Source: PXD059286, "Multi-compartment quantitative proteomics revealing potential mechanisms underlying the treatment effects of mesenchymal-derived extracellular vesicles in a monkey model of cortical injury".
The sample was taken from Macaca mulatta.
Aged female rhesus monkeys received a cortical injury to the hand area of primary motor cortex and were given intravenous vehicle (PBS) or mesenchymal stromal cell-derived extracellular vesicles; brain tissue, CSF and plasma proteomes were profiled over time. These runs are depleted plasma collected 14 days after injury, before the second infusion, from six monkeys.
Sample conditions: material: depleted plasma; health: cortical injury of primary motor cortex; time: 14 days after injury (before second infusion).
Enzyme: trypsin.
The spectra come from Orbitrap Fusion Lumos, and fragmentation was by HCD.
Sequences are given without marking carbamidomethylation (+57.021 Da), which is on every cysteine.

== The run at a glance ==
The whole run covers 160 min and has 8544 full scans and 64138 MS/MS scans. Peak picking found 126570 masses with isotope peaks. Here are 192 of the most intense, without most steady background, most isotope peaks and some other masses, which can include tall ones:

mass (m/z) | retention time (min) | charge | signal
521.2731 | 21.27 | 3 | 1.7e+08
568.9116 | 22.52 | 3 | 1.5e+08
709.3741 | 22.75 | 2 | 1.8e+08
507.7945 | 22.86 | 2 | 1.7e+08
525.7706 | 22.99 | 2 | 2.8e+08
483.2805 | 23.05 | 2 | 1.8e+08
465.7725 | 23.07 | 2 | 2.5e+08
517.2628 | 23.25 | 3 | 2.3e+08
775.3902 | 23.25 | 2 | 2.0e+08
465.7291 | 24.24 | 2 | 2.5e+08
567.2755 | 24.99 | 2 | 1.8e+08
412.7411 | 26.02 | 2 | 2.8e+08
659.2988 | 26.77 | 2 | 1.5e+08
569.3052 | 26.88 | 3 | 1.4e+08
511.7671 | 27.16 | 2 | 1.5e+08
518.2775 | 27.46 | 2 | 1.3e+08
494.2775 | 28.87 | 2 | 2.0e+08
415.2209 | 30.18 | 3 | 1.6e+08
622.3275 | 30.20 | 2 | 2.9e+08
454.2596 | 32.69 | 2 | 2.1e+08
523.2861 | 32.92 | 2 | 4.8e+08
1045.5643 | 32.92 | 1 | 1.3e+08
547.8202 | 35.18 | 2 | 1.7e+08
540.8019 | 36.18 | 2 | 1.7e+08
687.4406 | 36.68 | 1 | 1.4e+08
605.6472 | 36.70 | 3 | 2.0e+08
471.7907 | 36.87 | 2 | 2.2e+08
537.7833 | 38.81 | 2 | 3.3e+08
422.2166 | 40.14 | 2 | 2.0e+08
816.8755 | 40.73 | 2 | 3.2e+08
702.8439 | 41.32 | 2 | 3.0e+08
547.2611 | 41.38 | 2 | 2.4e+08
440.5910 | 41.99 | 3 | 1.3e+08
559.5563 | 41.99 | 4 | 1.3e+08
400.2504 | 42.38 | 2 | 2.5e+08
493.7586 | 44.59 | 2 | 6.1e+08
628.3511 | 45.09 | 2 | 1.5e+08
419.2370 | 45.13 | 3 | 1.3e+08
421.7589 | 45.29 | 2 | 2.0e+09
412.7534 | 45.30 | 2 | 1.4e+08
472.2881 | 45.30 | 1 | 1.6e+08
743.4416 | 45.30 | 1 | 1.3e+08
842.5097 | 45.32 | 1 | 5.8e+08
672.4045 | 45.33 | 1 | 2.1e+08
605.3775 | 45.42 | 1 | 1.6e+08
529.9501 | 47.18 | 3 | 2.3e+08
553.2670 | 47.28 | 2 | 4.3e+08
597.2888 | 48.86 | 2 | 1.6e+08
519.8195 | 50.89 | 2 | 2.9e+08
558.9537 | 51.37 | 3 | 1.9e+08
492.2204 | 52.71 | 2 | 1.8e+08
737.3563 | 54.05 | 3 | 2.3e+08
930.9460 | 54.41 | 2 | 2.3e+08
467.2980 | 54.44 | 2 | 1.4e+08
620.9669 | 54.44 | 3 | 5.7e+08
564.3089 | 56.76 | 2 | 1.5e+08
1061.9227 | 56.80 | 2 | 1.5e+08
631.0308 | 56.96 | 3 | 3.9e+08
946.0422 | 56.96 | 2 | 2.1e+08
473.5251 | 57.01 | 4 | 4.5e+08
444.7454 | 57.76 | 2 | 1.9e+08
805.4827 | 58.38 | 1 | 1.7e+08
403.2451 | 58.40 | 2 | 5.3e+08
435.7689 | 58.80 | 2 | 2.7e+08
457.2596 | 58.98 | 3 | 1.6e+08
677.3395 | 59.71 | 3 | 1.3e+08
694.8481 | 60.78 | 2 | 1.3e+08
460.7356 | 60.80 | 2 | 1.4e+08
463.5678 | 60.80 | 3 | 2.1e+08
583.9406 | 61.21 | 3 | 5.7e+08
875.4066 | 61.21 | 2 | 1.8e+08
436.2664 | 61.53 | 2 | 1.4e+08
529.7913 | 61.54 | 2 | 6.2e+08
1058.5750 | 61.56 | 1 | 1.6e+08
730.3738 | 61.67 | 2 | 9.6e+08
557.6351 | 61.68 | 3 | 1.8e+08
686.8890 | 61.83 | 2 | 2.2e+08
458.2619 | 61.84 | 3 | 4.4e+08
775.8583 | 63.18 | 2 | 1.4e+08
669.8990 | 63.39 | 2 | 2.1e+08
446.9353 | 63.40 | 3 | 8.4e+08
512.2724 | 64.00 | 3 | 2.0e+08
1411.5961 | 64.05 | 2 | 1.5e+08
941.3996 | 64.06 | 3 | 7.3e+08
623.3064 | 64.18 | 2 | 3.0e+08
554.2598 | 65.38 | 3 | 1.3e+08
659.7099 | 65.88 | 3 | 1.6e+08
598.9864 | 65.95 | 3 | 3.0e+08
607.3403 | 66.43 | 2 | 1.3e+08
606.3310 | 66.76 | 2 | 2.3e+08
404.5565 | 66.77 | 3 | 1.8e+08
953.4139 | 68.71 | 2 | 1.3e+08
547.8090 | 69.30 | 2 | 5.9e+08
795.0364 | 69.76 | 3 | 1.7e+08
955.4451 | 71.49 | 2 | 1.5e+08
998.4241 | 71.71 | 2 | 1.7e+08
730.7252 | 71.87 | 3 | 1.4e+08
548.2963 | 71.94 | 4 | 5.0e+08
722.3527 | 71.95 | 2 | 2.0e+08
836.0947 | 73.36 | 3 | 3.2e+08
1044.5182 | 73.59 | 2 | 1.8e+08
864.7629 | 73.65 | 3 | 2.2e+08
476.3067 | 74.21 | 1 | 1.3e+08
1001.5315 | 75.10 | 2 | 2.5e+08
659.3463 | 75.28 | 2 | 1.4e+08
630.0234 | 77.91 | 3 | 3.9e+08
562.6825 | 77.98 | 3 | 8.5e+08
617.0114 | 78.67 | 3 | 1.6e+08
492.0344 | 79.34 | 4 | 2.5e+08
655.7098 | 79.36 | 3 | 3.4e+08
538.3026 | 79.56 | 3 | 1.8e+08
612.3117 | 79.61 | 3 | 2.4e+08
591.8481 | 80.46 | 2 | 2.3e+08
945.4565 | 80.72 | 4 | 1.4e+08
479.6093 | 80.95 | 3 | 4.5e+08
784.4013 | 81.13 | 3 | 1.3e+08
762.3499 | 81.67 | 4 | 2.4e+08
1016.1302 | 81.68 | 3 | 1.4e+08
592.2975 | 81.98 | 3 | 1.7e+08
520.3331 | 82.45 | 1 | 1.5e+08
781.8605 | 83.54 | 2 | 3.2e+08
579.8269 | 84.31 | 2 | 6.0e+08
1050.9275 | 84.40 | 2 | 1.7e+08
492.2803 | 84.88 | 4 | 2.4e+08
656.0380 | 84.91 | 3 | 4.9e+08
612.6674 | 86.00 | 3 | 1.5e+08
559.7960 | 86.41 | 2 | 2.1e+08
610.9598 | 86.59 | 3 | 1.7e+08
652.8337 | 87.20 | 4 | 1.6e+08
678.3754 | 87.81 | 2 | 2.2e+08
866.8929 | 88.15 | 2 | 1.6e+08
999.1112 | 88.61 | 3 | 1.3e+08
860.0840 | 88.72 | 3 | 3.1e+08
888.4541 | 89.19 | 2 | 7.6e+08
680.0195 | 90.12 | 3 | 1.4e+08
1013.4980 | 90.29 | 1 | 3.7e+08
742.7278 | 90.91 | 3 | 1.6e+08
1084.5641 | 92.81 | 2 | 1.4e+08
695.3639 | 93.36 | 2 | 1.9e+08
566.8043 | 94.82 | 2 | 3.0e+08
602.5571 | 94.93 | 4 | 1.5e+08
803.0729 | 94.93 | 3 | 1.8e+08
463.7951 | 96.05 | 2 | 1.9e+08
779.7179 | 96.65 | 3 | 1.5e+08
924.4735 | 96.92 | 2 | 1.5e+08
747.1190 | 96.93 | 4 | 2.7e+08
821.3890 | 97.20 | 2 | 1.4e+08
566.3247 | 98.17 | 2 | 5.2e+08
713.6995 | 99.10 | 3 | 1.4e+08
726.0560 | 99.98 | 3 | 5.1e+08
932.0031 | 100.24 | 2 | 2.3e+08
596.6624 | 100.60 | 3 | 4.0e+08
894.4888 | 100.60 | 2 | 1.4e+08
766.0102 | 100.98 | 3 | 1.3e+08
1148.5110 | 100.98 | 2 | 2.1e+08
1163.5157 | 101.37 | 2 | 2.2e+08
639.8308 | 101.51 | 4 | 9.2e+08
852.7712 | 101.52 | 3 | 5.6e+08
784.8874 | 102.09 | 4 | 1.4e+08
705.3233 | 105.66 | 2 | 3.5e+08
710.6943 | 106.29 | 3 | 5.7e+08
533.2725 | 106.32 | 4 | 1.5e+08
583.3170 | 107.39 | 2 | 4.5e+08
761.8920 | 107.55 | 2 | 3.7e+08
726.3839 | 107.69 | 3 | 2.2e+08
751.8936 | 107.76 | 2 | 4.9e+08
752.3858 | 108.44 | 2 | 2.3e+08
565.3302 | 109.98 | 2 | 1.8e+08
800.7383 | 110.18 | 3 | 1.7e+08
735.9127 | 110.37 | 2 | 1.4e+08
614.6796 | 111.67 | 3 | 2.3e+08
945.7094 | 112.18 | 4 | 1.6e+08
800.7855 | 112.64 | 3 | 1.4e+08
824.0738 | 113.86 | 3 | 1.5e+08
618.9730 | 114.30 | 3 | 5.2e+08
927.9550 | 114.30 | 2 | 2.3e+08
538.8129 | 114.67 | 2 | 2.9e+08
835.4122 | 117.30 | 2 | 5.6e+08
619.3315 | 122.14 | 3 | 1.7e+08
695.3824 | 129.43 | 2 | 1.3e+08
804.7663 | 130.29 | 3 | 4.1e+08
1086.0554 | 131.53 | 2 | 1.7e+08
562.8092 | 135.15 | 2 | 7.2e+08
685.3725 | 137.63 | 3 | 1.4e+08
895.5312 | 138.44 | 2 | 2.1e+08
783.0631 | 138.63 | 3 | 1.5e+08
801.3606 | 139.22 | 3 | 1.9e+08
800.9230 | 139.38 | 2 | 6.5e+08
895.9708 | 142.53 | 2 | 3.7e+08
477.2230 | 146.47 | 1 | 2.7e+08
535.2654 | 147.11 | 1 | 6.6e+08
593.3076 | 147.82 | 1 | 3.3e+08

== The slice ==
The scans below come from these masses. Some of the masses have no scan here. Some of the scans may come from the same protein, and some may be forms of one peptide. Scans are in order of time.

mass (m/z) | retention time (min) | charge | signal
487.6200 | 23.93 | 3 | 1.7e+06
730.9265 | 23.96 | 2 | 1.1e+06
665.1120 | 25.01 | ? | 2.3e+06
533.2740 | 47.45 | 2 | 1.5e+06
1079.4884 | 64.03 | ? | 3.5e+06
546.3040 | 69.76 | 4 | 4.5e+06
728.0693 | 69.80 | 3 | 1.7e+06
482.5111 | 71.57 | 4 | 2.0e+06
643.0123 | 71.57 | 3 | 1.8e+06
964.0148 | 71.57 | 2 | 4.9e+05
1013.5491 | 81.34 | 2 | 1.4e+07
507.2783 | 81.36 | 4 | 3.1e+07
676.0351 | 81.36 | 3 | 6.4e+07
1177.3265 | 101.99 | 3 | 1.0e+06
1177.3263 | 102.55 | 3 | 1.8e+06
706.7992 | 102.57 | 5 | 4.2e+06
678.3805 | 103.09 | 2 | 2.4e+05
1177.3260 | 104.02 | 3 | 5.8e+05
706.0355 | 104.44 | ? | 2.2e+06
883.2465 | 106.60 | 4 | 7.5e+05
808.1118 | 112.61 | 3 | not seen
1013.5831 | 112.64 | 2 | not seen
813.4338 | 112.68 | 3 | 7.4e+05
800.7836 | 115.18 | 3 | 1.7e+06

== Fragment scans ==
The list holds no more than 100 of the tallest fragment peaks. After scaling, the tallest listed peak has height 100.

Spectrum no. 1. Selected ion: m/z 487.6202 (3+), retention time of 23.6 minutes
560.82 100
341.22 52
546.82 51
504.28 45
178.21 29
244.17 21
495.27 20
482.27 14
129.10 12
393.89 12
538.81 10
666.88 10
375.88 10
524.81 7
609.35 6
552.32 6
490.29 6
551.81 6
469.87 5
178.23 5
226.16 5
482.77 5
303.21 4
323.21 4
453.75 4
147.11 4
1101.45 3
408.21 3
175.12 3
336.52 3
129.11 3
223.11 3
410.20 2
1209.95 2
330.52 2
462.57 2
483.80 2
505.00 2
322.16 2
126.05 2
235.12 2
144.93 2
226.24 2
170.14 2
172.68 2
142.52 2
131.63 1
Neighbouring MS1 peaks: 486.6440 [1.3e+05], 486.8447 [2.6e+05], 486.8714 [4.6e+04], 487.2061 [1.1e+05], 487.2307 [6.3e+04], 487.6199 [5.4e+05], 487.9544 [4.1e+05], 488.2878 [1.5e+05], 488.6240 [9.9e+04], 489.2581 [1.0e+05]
Peak assignments: y1-H2O 129.10; a1 129.11; y1 147.11; y2-H2O 226.16; y2 244.17; y3-H2O 323.21; y3 341.22; b7²⁺ 453.75; b8-H2O²⁺ 495.27; b8²⁺ 504.28; b9-H2O²⁺ 551.81; b9-H2O²⁺ iso1 552.32; b9²⁺ 560.82; b10²⁺ 609.35
Best hit: RRHQQTVTIPPK (90%)

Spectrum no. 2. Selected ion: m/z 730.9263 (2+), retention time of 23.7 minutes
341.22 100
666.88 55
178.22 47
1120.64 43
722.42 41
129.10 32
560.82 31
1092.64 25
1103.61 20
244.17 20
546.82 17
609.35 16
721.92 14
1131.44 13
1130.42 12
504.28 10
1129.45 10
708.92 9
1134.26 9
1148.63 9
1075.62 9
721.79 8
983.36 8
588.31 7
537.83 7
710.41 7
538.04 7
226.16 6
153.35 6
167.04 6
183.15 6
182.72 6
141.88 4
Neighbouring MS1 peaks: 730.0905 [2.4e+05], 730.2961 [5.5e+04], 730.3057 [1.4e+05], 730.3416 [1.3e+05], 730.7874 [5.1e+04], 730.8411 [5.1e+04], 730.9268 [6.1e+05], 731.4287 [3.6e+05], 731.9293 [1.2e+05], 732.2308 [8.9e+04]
Same neutral mass as scan 1, in a different charge state and at about the same time. Shared peaks include that scan's b8²⁺, b9²⁺, b10²⁺, y2 and y3.
Peak assignments: y1-H2O 129.10; y2 244.17; y3 341.22; b8²⁺ 504.28; b9²⁺ 560.82; b10²⁺ 609.35; parent-H2O²⁺ 721.92; parent-NH3²⁺ 722.42; a9 1092.64; b9-NH3 1103.61; b9 1120.64
Best hit: RRHQQTVTIPPK (90%)

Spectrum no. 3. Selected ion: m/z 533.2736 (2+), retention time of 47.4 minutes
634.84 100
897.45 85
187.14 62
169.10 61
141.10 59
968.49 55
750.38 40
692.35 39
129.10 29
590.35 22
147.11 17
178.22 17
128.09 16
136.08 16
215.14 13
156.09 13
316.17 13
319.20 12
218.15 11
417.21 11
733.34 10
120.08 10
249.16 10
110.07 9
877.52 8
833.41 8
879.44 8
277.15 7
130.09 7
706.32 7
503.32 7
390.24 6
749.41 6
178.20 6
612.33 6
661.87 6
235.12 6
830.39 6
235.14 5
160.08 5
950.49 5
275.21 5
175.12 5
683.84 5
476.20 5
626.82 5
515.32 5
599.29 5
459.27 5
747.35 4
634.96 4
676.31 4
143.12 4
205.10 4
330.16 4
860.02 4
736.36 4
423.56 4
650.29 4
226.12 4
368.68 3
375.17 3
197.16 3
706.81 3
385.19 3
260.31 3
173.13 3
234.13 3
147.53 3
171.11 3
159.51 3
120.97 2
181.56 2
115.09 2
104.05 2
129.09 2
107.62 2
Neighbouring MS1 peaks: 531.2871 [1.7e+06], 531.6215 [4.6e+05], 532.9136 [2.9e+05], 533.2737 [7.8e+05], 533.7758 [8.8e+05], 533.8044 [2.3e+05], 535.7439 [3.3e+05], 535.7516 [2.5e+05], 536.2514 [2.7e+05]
Peak assignments: imm. F 120.08; y1-H2O 129.10; y1-NH3 130.09; a2 141.10; y1 147.11; b2 169.10; y2 218.15; b3 316.17; y3 319.20; y4 390.24; b4 476.20; y5 503.32; y6 590.35; b6 676.31; b7 747.35; y7 750.38; b8-H2O 830.39; y8-H2O 879.44; y8 897.45; y9-H2O 950.49; y9 968.49
Best hit: PAFCSLATAK (99%)

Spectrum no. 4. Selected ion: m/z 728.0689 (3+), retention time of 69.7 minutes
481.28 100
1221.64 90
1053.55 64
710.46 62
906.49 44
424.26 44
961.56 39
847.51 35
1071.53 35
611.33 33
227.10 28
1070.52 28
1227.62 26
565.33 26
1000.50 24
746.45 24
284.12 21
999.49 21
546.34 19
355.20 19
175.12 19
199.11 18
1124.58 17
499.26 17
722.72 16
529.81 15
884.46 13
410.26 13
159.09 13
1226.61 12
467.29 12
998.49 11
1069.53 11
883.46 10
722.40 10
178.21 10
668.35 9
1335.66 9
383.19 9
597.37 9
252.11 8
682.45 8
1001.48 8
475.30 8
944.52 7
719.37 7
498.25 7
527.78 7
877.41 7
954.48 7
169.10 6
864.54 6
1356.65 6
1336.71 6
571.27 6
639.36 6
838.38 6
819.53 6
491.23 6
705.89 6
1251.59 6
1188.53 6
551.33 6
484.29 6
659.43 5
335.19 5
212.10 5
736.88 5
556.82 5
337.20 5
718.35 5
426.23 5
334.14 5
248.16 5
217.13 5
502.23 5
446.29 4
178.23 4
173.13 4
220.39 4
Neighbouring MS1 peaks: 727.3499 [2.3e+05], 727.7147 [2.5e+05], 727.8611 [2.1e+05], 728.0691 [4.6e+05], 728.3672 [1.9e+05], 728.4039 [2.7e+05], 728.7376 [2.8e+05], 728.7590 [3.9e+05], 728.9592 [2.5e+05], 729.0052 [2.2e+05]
Peak assignments: internal PA 169.10; y1 175.12; internal NP 212.10; internal HN 252.11; b7²⁺ 424.26; y4 475.30; b8²⁺ 481.28; b4 484.29; b9²⁺ 529.81; y5 546.34; b10-NH3²⁺ 556.82; b10²⁺ 565.33; b5 597.37; y11²⁺ 611.33; y12²⁺ 668.35; b6 710.46; parent-NH3³⁺ 722.40; y13²⁺ 736.88; y7 746.45; b7 847.51; y8 906.49; b8 961.56; y9 1053.55; y10 1124.58; y11 1221.64
Best hit: VRVELLHNPAFCSLATAKR (99%)

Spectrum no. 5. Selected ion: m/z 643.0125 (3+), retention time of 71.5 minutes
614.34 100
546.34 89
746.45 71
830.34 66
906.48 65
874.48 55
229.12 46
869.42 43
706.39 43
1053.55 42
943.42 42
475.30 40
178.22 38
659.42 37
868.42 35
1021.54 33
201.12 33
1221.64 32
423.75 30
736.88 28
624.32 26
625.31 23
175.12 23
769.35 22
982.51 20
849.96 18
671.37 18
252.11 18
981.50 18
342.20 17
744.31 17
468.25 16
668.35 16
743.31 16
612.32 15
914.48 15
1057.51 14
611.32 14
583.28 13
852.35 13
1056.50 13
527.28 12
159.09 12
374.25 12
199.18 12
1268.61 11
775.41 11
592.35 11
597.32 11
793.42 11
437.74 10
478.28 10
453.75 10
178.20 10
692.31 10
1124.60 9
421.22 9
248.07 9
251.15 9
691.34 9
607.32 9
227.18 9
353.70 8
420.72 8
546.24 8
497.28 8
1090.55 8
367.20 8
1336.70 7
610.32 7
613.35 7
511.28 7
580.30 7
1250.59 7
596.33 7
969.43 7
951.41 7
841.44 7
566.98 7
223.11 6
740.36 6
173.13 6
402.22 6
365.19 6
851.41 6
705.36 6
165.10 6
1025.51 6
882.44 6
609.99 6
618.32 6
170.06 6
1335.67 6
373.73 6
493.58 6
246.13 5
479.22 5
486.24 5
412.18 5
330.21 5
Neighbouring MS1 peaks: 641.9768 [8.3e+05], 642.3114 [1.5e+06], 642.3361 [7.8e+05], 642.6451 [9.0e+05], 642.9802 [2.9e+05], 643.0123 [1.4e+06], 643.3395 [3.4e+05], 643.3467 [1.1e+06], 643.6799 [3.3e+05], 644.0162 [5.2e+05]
Relative to scan 4, the neutral mass is about 255.17 Da lighter. Shared peaks include scan 4's y7, y8, y9, y10, y11, y11²⁺, y12²⁺ and y13²⁺. Shifted by that mass, divided by the ion's charge: that scan's b4 to 229.12 (b2 here), b5 to 342.20 (b3 here), b7 to 592.35 (b5 here), b8 to 706.39 (b6 here), b8²⁺ to 353.70 (b6²⁺ here).
Peak assignments: y1 175.12; internal LL-CO 199.18; a2 201.12; internal LL 227.18; b2 229.12; internal CS 248.07; internal LH 251.15; internal HN 252.11; y6²⁺ 330.21; b3 342.20; b6²⁺ 353.70; internal LHN 365.19; y7²⁺ 373.73; y3 374.25; b7²⁺ 402.22; b8²⁺ 437.74; y8²⁺ 453.75; y4 475.30; internal LLHN 478.28; b9²⁺ 511.28; y9²⁺ 527.28; y5 546.34; y15³⁺ 566.98; b5 592.35; y16³⁺ 609.99; y11²⁺ 611.32; y6 659.42; y12²⁺ 668.35; b12²⁺ 691.34; b6 706.39; y13²⁺ 736.88; y7 746.45; y14²⁺ 793.42; y15-NH3²⁺ 841.44; y15²⁺ 849.96; b8 874.48; y8 906.48; y16²⁺ 914.48; b9 1021.54; y9 1053.55; y10 1124.60; y11 1221.64; b11-H2O 1250.59; b11 1268.61; y12 1335.67
Best hit: VELLHNPAFCSLATAKR (99%)
Probably mixed in: YSFKDQVLISCDTGYK/3 at m/z 641.98, with y3 367.20; y4 468.25; y6 743.31; b6 769.35; y7 830.34; b7 868.42; y8 943.42; b8 981.50; y9 1056.50

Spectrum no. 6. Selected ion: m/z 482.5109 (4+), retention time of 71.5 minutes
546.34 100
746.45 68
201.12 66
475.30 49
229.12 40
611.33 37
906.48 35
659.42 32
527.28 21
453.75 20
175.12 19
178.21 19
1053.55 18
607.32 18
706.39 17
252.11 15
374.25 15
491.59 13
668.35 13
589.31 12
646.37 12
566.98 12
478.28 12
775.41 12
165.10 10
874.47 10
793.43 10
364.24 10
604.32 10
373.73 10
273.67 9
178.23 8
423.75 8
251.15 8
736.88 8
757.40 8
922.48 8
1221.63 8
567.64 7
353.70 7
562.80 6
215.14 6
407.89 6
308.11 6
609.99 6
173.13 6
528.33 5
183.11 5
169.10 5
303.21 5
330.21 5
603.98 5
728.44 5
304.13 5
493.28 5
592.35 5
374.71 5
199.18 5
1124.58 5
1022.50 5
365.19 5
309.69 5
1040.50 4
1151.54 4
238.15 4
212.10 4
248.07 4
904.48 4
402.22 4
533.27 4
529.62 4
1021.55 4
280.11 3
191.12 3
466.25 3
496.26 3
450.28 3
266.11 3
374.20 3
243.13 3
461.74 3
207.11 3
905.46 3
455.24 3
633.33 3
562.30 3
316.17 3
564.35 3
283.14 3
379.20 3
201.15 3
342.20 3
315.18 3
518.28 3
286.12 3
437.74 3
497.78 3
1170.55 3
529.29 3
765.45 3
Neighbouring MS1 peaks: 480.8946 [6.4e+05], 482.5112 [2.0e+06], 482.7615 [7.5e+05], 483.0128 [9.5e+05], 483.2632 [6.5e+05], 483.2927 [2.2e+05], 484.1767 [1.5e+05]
Same neutral mass as scan 5, at another charge and at about the same time. Shared peaks include scan 5's y9²⁺, y10, y11, y11²⁺, y12²⁺, y13²⁺, y15³⁺ and y16³⁺.
Peak assignments: internal PA 169.10; y1 175.12; a2 201.12; internal NP 212.10; internal EL-CO 215.14; b2 229.12; y4²⁺ 238.15; internal EL 243.13; internal CS 248.07; internal LH 251.15; internal HN 252.11; y5²⁺ 273.67; internal FC-CO 280.11; internal NPA 283.14; y2 303.21; internal FC 308.11; internal PAF 316.17; y6²⁺ 330.21; b3 342.20; b6²⁺ 353.70; internal LLH 364.24; internal LHN 365.19; y7²⁺ 373.73; y3 374.25; b7²⁺ 402.22; y11³⁺ 407.89; b8²⁺ 437.74; y8²⁺ 453.75; y4 475.30; internal LLHN 478.28; y13³⁺ 491.59; internal ELLH 493.28; y9-H2O²⁺ 518.28; y9²⁺ 527.28; y5-H2O 528.33; y5 546.34; y10²⁺ 562.80; a5 564.35; y15³⁺ 566.98; b5 592.35; y16³⁺ 609.99; y11²⁺ 611.33; y6 659.42; y12²⁺ 668.35; b6 706.39; y7-H2O 728.44; y13²⁺ 736.88; y7 746.45; b8 874.47; y8 906.48; b9 1021.55; y9 1053.55; y10 1124.58; y11 1221.63
Best hit: VELLHNPAFCSLATAKR (99%)

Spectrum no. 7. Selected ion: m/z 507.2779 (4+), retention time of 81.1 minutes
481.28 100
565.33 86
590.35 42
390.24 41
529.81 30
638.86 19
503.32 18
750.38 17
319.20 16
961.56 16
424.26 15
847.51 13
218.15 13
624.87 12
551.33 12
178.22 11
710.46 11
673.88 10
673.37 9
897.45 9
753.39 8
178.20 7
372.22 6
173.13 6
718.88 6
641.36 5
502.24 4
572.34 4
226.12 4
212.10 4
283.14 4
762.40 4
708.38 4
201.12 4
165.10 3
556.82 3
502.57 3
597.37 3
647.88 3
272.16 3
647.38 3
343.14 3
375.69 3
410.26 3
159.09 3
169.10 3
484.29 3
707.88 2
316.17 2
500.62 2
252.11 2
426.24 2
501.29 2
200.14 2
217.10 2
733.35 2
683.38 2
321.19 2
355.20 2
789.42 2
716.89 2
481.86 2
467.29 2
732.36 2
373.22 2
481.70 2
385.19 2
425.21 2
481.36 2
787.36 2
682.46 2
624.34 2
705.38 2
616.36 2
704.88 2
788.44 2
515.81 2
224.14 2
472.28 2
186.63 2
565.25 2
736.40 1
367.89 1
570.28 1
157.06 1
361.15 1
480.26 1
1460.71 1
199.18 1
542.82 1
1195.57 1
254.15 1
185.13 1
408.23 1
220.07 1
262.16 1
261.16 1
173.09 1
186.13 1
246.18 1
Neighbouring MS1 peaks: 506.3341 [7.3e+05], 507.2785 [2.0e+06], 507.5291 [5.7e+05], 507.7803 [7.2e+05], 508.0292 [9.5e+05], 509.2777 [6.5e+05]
Against scan 4, the neutral mass is about 156.10 Da lighter. Shared peaks include that scan's b5, b6, b7, b7²⁺, b8, b8²⁺, b9²⁺ and b10²⁺. Moved by the same mass: that scan's y4 to 319.20 (y3 here), y5 to 390.24 (y4 here), y7 to 590.35 (y6 here), y8 to 750.38 (y7 here), y9 to 897.45 (y8 here).
Peak assignments: internal PA 169.10; internal AT 173.09; internal LA 185.13; y2-H2O 200.14; y2-NH3 201.12; internal NP 212.10; y2 218.15; internal HN 252.11; internal SLA-H2O 254.15; internal SLA 272.16; internal NPA 283.14; internal PAF 316.17; y3 319.20; b8³⁺ 321.19; internal CSL-H2O 343.14; internal CSL 361.15; y4-H2O 372.22; y7²⁺ 375.69; y4 390.24; b7²⁺ 424.26; b8-H2O²⁺ 472.28; b8²⁺ 481.28; b4 484.29; y5 503.32; b9²⁺ 529.81; b10-NH3²⁺ 556.82; b10²⁺ 565.33; y6-H2O 572.34; y6 590.35; b5 597.37; b11²⁺ 638.86; a6 682.46; b6 710.46; b12²⁺ 718.88; y7-H2O 732.36; y7-NH3 733.35; y7 750.38; b13-H2O²⁺ 753.39; b13²⁺ 762.40; b7 847.51; y8 897.45; b8 961.56
Best hit: VRVELLHNPAFCSLATAK (99%)

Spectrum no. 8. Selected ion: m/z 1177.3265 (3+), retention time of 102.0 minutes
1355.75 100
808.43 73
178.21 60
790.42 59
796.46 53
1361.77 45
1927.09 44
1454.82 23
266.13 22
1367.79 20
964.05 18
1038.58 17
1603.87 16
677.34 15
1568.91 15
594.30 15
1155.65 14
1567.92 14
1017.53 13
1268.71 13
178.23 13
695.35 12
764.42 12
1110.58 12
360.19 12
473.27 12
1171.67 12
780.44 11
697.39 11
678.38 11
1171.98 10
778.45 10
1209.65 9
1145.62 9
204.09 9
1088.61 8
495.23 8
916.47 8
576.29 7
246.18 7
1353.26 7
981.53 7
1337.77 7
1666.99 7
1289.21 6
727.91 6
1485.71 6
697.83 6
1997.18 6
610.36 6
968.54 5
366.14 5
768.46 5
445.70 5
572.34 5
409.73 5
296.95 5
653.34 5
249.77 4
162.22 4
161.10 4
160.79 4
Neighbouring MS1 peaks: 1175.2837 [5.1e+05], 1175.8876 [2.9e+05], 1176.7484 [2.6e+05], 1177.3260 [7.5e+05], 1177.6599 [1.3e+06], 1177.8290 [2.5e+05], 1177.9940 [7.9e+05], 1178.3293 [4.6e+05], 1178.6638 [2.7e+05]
Peak assignments: y2 246.18; b2 266.13; internal VPY 360.19; internal PYVI 473.27; b4 495.23; internal PYVIV 572.34; b5-H2O 576.29; b5 594.30; internal PPKSSL 610.36; b6-H2O 677.34; y12²⁺ 678.38; b6 695.35; y13²⁺ 727.91; a7 780.44; b7-H2O 790.42; b7 808.43; y8 916.47; y17²⁺ 964.05; y9 1017.53; b19²⁺ 1038.58; y10 1145.62; y25-NH3²⁺ 1353.26; y12 1355.75; y25²⁺ 1361.77; y13 1454.82; y14 1567.92; y29²⁺ 1568.91; b15 1603.87; y15 1666.99; y17 1927.09
Best hit: HQQTVTIPPKSSLSVPYVIVPLKTGQQEVEVK (90%)

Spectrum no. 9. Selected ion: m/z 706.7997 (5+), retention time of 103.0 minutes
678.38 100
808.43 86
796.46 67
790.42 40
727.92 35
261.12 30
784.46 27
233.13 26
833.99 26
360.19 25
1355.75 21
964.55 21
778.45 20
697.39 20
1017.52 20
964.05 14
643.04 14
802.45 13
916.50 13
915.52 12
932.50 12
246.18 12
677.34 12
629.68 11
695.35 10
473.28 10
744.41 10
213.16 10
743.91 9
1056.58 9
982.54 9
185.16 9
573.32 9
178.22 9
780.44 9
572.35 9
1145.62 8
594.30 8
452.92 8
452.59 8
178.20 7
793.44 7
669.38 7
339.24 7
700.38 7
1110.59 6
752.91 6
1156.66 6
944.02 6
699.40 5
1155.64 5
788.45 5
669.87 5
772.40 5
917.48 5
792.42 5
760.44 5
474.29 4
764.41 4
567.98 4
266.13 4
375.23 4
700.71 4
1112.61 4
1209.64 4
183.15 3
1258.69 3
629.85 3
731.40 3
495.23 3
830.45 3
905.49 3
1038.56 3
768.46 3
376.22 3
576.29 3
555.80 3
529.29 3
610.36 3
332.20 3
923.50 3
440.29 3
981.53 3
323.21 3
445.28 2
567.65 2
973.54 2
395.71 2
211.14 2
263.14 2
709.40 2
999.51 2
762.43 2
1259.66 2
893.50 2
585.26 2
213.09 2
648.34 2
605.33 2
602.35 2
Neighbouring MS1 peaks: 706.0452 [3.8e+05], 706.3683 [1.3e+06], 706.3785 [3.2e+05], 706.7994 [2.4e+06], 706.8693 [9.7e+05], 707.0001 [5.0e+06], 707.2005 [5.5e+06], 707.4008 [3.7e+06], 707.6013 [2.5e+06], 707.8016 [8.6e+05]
Same neutral mass as scan 8, at another charge. Shared peaks include that scan's b7, y2, y9, y10, y12, y12²⁺, y13²⁺ and y17²⁺.
Peak assignments: internal IP-CO 183.15; internal VI-CO 185.16; internal IP 211.14; internal VI 213.16; internal PY-CO 233.13; y2 246.18; internal PY 261.12; internal YV 263.14; b2 266.13; internal PPK 323.21; internal PLK 339.24; internal VPY 360.19; y3 375.23; internal YVI 376.22; b7-H2O²⁺ 395.71; internal PLKT 440.29; y12³⁺ 452.59; y12³⁺ iso1 452.92; internal PYVI 473.28; y4 474.29; b4 495.23; b16³⁺ 567.65; b16³⁺ iso1 567.98; internal PYVIV 572.35; y10²⁺ 573.32; b5-H2O 576.29; b5 594.30; internal PPKSSL 610.36; y11²⁺ 629.85; y17³⁺ 643.04; y12-H2O²⁺ 669.38; y12-NH3²⁺ 669.87; b6-H2O 677.34; y12²⁺ 678.38; b6 695.35; b13-H2O²⁺ 700.38; b13²⁺ 709.40; y13²⁺ 727.92; y6 731.40; b14-H2O²⁺ 743.91; b14-H2O²⁺ iso1 744.41; b14²⁺ 752.91; a7 780.44; y14²⁺ 784.46; b7-H2O 790.42; b15-H2O²⁺ 793.44; b15²⁺ 802.45; b7 808.43; y15²⁺ 833.99; b8 905.49; y16²⁺ 915.52; b17-H2O²⁺ 923.50; b17²⁺ 932.50; y17²⁺ 964.05; y17²⁺ iso1 964.55; y9-H2O 999.51; y9 1017.52; y10 1145.62; y11 1258.69; y12 1355.75
Best hit: HQQTVTIPPKSSLSVPYVIVPLKTGQQEVEVK (99%)

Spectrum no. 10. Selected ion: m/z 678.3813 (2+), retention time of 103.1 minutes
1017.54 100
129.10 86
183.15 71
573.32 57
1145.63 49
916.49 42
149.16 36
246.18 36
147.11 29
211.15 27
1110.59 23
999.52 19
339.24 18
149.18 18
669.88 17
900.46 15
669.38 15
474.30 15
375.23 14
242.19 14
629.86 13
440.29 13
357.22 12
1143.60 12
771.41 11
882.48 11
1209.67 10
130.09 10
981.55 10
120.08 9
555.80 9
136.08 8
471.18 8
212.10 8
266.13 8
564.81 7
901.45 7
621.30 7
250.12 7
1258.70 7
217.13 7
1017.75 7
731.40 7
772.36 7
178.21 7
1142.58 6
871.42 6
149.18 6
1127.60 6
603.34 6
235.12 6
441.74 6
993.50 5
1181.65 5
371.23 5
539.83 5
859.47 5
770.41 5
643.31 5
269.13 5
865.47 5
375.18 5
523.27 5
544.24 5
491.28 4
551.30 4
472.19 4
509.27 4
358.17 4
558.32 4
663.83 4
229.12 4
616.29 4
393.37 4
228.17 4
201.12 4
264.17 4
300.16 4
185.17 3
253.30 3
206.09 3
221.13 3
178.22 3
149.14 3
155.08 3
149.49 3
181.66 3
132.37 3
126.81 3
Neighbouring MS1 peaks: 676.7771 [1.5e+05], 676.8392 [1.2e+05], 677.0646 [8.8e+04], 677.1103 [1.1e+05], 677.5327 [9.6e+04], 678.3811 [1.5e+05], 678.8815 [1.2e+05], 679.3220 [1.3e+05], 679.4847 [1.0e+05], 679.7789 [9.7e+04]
Relative to scan 8, this peptide measures about 2174.21 Da lighter. Shared peaks include scan 8's y2, y8, y9 and y10.
Peak assignments: y1-H2O 129.10; y1-NH3 130.09; y1 147.11; a2 183.15; internal EV-CO 201.12; b2 211.15; y2-H2O 228.17; internal EV 229.12; internal LK 242.19; y2 246.18; b3 339.24; y3-H2O 357.22; y3 375.23; b4 440.29; b8²⁺ 441.74; y4 474.30; b9²⁺ 491.28; y9²⁺ 509.27; b10²⁺ 555.80; y10-NH3²⁺ 564.81; y10²⁺ 573.32; y5 603.34; y11²⁺ 629.86; parent-H2O²⁺ 669.38; parent-NH3²⁺ 669.88; y6 731.40; y7 859.47; b8 882.48; y8 916.49; b9 981.55; y9-H2O 999.52; y9 1017.54; b10 1110.59; y10-H2O 1127.60; y10 1145.63; b11 1209.67; y11 1258.70
Best hit: PLKTGQQEVEVK (99%)

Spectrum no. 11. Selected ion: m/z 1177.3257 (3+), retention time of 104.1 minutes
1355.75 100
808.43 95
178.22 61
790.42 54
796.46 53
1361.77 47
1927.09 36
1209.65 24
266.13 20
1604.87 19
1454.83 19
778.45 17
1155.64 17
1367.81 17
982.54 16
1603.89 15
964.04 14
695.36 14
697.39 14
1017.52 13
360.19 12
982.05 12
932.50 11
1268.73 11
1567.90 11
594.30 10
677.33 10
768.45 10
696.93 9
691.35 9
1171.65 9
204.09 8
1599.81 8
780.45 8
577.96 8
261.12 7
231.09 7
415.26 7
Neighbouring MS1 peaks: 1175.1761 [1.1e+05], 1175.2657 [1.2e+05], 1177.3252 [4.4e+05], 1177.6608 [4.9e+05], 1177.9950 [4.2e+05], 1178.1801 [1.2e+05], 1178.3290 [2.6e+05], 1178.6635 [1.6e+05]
Same precursor as scan 8, but 2 min later. The peaks in common include that scan's b15, y9, y12, y13, y14, y17, y17²⁺ and y25²⁺.
Peak assignments: internal PY 261.12; b2 266.13; internal VPY 360.19; internal TVTI 415.26; b5 594.30; b6-H2O 677.33; b6 695.36; b7-H2O 790.42; b7 808.43; b17²⁺ 932.50; y17²⁺ 964.04; b18²⁺ 982.05; y9 1017.52; parent-NH3³⁺ 1171.65; y12 1355.75; y25²⁺ 1361.77; y13 1454.83; y14 1567.90; b15 1603.89; y17 1927.09
Best hit: HQQTVTIPPKSSLSVPYVIVPLKTGQQEVEVK (90%)

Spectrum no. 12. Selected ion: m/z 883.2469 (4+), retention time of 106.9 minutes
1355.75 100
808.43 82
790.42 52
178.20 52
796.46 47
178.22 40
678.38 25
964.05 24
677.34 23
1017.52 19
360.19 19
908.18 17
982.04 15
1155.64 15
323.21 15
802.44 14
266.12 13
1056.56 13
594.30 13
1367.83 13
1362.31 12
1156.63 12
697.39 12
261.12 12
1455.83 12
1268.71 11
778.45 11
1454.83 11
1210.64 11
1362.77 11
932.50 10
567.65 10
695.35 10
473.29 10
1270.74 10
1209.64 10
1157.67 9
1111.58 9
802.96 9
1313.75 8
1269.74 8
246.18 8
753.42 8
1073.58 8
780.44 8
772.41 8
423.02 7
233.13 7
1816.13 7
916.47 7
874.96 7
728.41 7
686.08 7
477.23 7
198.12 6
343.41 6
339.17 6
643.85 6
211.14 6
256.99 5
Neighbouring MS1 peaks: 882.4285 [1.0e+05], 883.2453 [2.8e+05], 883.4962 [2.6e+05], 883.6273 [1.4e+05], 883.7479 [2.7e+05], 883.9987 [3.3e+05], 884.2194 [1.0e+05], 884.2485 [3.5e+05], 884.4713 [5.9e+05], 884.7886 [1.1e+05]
The same neutral mass as scan 8, at another charge, but 5 min later. Shared peaks include that scan's b7, y2, y8, y9, y12, y12²⁺, y13 and y17²⁺.
Peak assignments: internal IP 211.14; internal PY-CO 233.13; y2 246.18; internal PY 261.12; b2 266.12; internal PPK 323.21; b6-H2O²⁺ 339.17; internal VPY 360.19; b4-H2O 477.23; b16³⁺ 567.65; b5 594.30; b12-H2O²⁺ 643.85; b6-H2O 677.34; y12²⁺ 678.38; b6 695.35; a7 780.44; b7-H2O 790.42; b15²⁺ 802.44; b7 808.43; y25³⁺ 908.18; y8 916.47; b17²⁺ 932.50; y17²⁺ 964.05; b18²⁺ 982.04; y9 1017.52; y12 1355.75; y13 1454.83; b27-NH3²⁺ 1455.83
Best hit: HQQTVTIPPKSSLSVPYVIVPLKTGQQEVEVK (90%)

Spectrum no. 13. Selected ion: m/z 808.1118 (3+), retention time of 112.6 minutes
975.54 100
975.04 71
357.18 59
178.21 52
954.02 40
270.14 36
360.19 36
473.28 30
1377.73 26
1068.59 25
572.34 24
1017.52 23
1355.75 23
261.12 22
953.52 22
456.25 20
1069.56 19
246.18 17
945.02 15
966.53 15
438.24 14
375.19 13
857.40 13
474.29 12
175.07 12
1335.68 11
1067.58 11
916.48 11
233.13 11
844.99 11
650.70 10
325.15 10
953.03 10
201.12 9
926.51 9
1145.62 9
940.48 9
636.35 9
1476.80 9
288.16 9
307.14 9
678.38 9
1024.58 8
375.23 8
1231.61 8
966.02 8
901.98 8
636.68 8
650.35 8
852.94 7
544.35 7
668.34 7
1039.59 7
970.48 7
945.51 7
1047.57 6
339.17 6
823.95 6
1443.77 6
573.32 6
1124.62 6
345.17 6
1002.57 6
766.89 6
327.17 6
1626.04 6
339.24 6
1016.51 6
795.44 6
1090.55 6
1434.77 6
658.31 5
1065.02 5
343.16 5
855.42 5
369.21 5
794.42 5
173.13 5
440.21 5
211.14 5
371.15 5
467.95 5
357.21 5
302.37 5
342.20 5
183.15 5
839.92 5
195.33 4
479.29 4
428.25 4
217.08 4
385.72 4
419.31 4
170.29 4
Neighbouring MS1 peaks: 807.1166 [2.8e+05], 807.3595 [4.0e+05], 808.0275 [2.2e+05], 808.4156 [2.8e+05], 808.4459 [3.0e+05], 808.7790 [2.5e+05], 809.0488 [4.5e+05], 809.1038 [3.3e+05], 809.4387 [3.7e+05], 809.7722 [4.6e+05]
Peak assignments: nothing assigned
Best hit: unassigned

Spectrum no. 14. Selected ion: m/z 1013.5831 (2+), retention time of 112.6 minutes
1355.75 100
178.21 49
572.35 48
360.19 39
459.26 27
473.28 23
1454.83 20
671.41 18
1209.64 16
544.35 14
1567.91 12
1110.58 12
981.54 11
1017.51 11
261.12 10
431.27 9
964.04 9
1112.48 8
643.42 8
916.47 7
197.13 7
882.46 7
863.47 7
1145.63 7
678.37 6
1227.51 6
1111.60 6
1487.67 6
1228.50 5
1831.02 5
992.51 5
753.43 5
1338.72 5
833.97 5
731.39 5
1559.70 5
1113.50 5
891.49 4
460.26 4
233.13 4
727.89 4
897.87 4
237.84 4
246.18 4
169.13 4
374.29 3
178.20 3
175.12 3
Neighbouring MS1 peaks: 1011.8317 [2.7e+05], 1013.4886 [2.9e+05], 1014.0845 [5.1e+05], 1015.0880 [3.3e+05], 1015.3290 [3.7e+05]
Relative to scan 10, the neutral mass is about 670.40 Da heavier. Shared peaks include scan 10's y2, y6, y8, y9 and y10.
Peak assignments: a2 169.13; b2 197.13; internal PY-CO 233.13; y2 246.18; internal PY 261.12; b3 360.19; a4 431.27; b4 459.26; internal PYVI 473.28; a5 544.35; b5 572.35; a6 643.42; b6 671.41; y12²⁺ 678.37; y6 731.39; y15²⁺ 833.97; y8 916.47; y17²⁺ 964.04; y9 1017.51; y10 1145.63; y12-NH3 1338.72; y12 1355.75; y13 1454.83; y14 1567.91
Best hit: VPYVIVPLKTGQQEVEVK (99%)

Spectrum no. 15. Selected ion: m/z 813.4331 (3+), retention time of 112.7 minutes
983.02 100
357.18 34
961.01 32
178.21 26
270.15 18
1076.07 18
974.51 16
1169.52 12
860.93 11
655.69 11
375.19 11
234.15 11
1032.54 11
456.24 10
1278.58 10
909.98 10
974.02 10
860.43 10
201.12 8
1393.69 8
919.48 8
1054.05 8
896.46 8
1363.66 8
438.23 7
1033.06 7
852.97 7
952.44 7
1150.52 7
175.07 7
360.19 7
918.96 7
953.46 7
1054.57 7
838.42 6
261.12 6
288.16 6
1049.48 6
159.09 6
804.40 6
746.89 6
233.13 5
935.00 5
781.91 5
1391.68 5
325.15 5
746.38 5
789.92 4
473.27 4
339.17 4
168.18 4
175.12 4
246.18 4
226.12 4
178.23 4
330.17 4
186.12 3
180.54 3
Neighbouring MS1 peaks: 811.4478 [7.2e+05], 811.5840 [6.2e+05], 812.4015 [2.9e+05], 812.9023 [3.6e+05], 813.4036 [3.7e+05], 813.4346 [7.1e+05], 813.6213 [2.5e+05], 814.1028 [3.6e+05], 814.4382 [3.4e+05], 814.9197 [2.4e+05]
Peak assignments: b2 175.07; internal SL 201.12; internal PY-CO 233.13; y2 246.18; internal PY 261.12; b3-H2O 270.15; b3 288.16; b4-H2O 357.18; internal VPY 360.19; b4 375.19; b5-H2O 456.24; internal PYVI 473.27; y13²⁺ 746.89; y15²⁺ 852.97; b18-H2O²⁺ 974.02; y17-NH3²⁺ 974.51; b18²⁺ 983.02; b19²⁺ 1032.54; y19²⁺ 1076.07; y12 1393.69
Best hit: SSLSVPYVIVPLKTGQQEVEVK with a calcium ion in place of two protons (+37.947 Da); the site is not settled (40%)

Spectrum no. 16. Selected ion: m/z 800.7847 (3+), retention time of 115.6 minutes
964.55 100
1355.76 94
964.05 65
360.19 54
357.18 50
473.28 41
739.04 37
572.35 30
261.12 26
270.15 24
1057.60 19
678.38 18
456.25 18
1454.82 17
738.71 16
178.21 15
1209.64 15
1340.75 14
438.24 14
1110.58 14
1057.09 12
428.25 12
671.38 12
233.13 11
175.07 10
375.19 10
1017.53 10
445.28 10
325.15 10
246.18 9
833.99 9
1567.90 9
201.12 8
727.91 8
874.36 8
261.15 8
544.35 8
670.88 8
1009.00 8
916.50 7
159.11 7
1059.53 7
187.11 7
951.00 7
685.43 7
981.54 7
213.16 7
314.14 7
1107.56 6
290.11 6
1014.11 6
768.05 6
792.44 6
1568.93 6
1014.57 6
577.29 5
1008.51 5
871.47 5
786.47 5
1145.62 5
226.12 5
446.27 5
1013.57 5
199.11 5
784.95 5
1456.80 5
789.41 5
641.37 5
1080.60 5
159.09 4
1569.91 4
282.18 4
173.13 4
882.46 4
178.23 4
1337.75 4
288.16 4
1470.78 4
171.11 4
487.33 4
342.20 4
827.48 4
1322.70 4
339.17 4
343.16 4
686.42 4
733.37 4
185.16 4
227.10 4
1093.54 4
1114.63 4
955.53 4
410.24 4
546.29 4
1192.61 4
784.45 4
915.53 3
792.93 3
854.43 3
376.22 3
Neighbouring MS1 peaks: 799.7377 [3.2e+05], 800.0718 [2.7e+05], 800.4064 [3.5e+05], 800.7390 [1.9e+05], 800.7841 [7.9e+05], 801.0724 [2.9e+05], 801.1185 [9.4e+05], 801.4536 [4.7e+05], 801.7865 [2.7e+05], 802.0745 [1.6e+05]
Relative to scan 14, this peptide measures about 374.18 Da heavier. Recurring here: scan 14's y9, y10, y12, y12²⁺, y13, y14, y15²⁺ and y17²⁺.
Peak assignments: b2 175.07; y2 246.18; b3-H2O 270.15; b3 288.16; b4-H2O 357.18; internal VPY 360.19; b4 375.19; internal YVI 376.22; b5-H2O 456.25; internal PYVI 473.28; internal PYVIV 572.35; y12²⁺ 678.38; y13²⁺ 727.91; y14²⁺ 784.45; y14²⁺ iso1 784.95; y15²⁺ 833.99; y16²⁺ 915.53; b18-NH3²⁺ 955.53; y17²⁺ 964.05; y17²⁺ iso1 964.55; b19²⁺ 1013.57; y9 1017.53; y19²⁺ 1057.09; y19²⁺ iso1 1057.60; y10 1145.62; y12-H2O 1337.75; y12 1355.76; y13 1454.82; y14 1567.90
Best hit: SSLSVPYVIVPLKTGQQEVEVK (99%)

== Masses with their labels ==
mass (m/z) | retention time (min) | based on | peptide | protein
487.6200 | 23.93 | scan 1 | RRHQQTVTIPPK | Complement C3 (H9EXI6)
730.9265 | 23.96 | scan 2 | RRHQQTVTIPPK | Complement C3 (H9EXI6)
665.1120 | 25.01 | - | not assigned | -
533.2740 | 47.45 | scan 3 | PAFCSLATAK | Complement C3 (H9EXI6)
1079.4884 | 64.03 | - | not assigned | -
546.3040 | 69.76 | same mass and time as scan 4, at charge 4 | VRVELLHNPAFCSLATAKR | Complement C3 (H9EXI6)
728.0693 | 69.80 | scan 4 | VRVELLHNPAFCSLATAKR | Complement C3 (H9EXI6)
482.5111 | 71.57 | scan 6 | VELLHNPAFCSLATAKR | Complement C3 (H9EXI6)
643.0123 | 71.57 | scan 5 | VELLHNPAFCSLATAKR | Complement C3 (H9EXI6)
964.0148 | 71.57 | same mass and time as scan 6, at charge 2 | VELLHNPAFCSLATAKR | Complement C3 (H9EXI6)
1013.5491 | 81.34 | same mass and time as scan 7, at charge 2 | VRVELLHNPAFCSLATAK | Complement C3 (H9EXI6)
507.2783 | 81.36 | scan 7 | VRVELLHNPAFCSLATAK | Complement C3 (H9EXI6)
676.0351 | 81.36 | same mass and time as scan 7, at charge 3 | VRVELLHNPAFCSLATAK | Complement C3 (H9EXI6)
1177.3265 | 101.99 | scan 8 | HQQTVTIPPKSSLSVPYVIVPLKTGQQEVEVK | Complement C3 (H9EXI6)
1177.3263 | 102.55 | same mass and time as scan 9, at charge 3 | HQQTVTIPPKSSLSVPYVIVPLKTGQQEVEVK | Complement C3 (H9EXI6)
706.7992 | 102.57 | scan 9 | HQQTVTIPPKSSLSVPYVIVPLKTGQQEVEVK | Complement C3 (H9EXI6)
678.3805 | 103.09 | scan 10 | PLKTGQQEVEVK | Complement C3 (H9EXI6)
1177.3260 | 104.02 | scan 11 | HQQTVTIPPKSSLSVPYVIVPLKTGQQEVEVK | Complement C3 (H9EXI6)
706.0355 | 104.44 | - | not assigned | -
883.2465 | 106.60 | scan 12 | HQQTVTIPPKSSLSVPYVIVPLKTGQQEVEVK | Complement C3 (H9EXI6)
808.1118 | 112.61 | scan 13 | not assigned | -
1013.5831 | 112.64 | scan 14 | VPYVIVPLKTGQQEVEVK | Complement C3 (H9EXI6)
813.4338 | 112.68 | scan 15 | SSLSVPYVIVPLKTGQQEVEVK and a calcium ion in place of two protons (+37.947 Da), position not fixed by the fragments (only a guess) | Complement C3 (H9EXI6), if the peptide is right
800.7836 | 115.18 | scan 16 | SSLSVPYVIVPLKTGQQEVEVK | Complement C3 (H9EXI6)

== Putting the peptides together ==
- Scans 1, 2, 3, 4, 5, 6, 7, 8, 9, 10, 11, 12, 14 and 16: 9 peptides of Complement C3 (C3, H9EXI6). These scans cover residues 862-913 of its 1663 residues. Scan 15 may belong here too.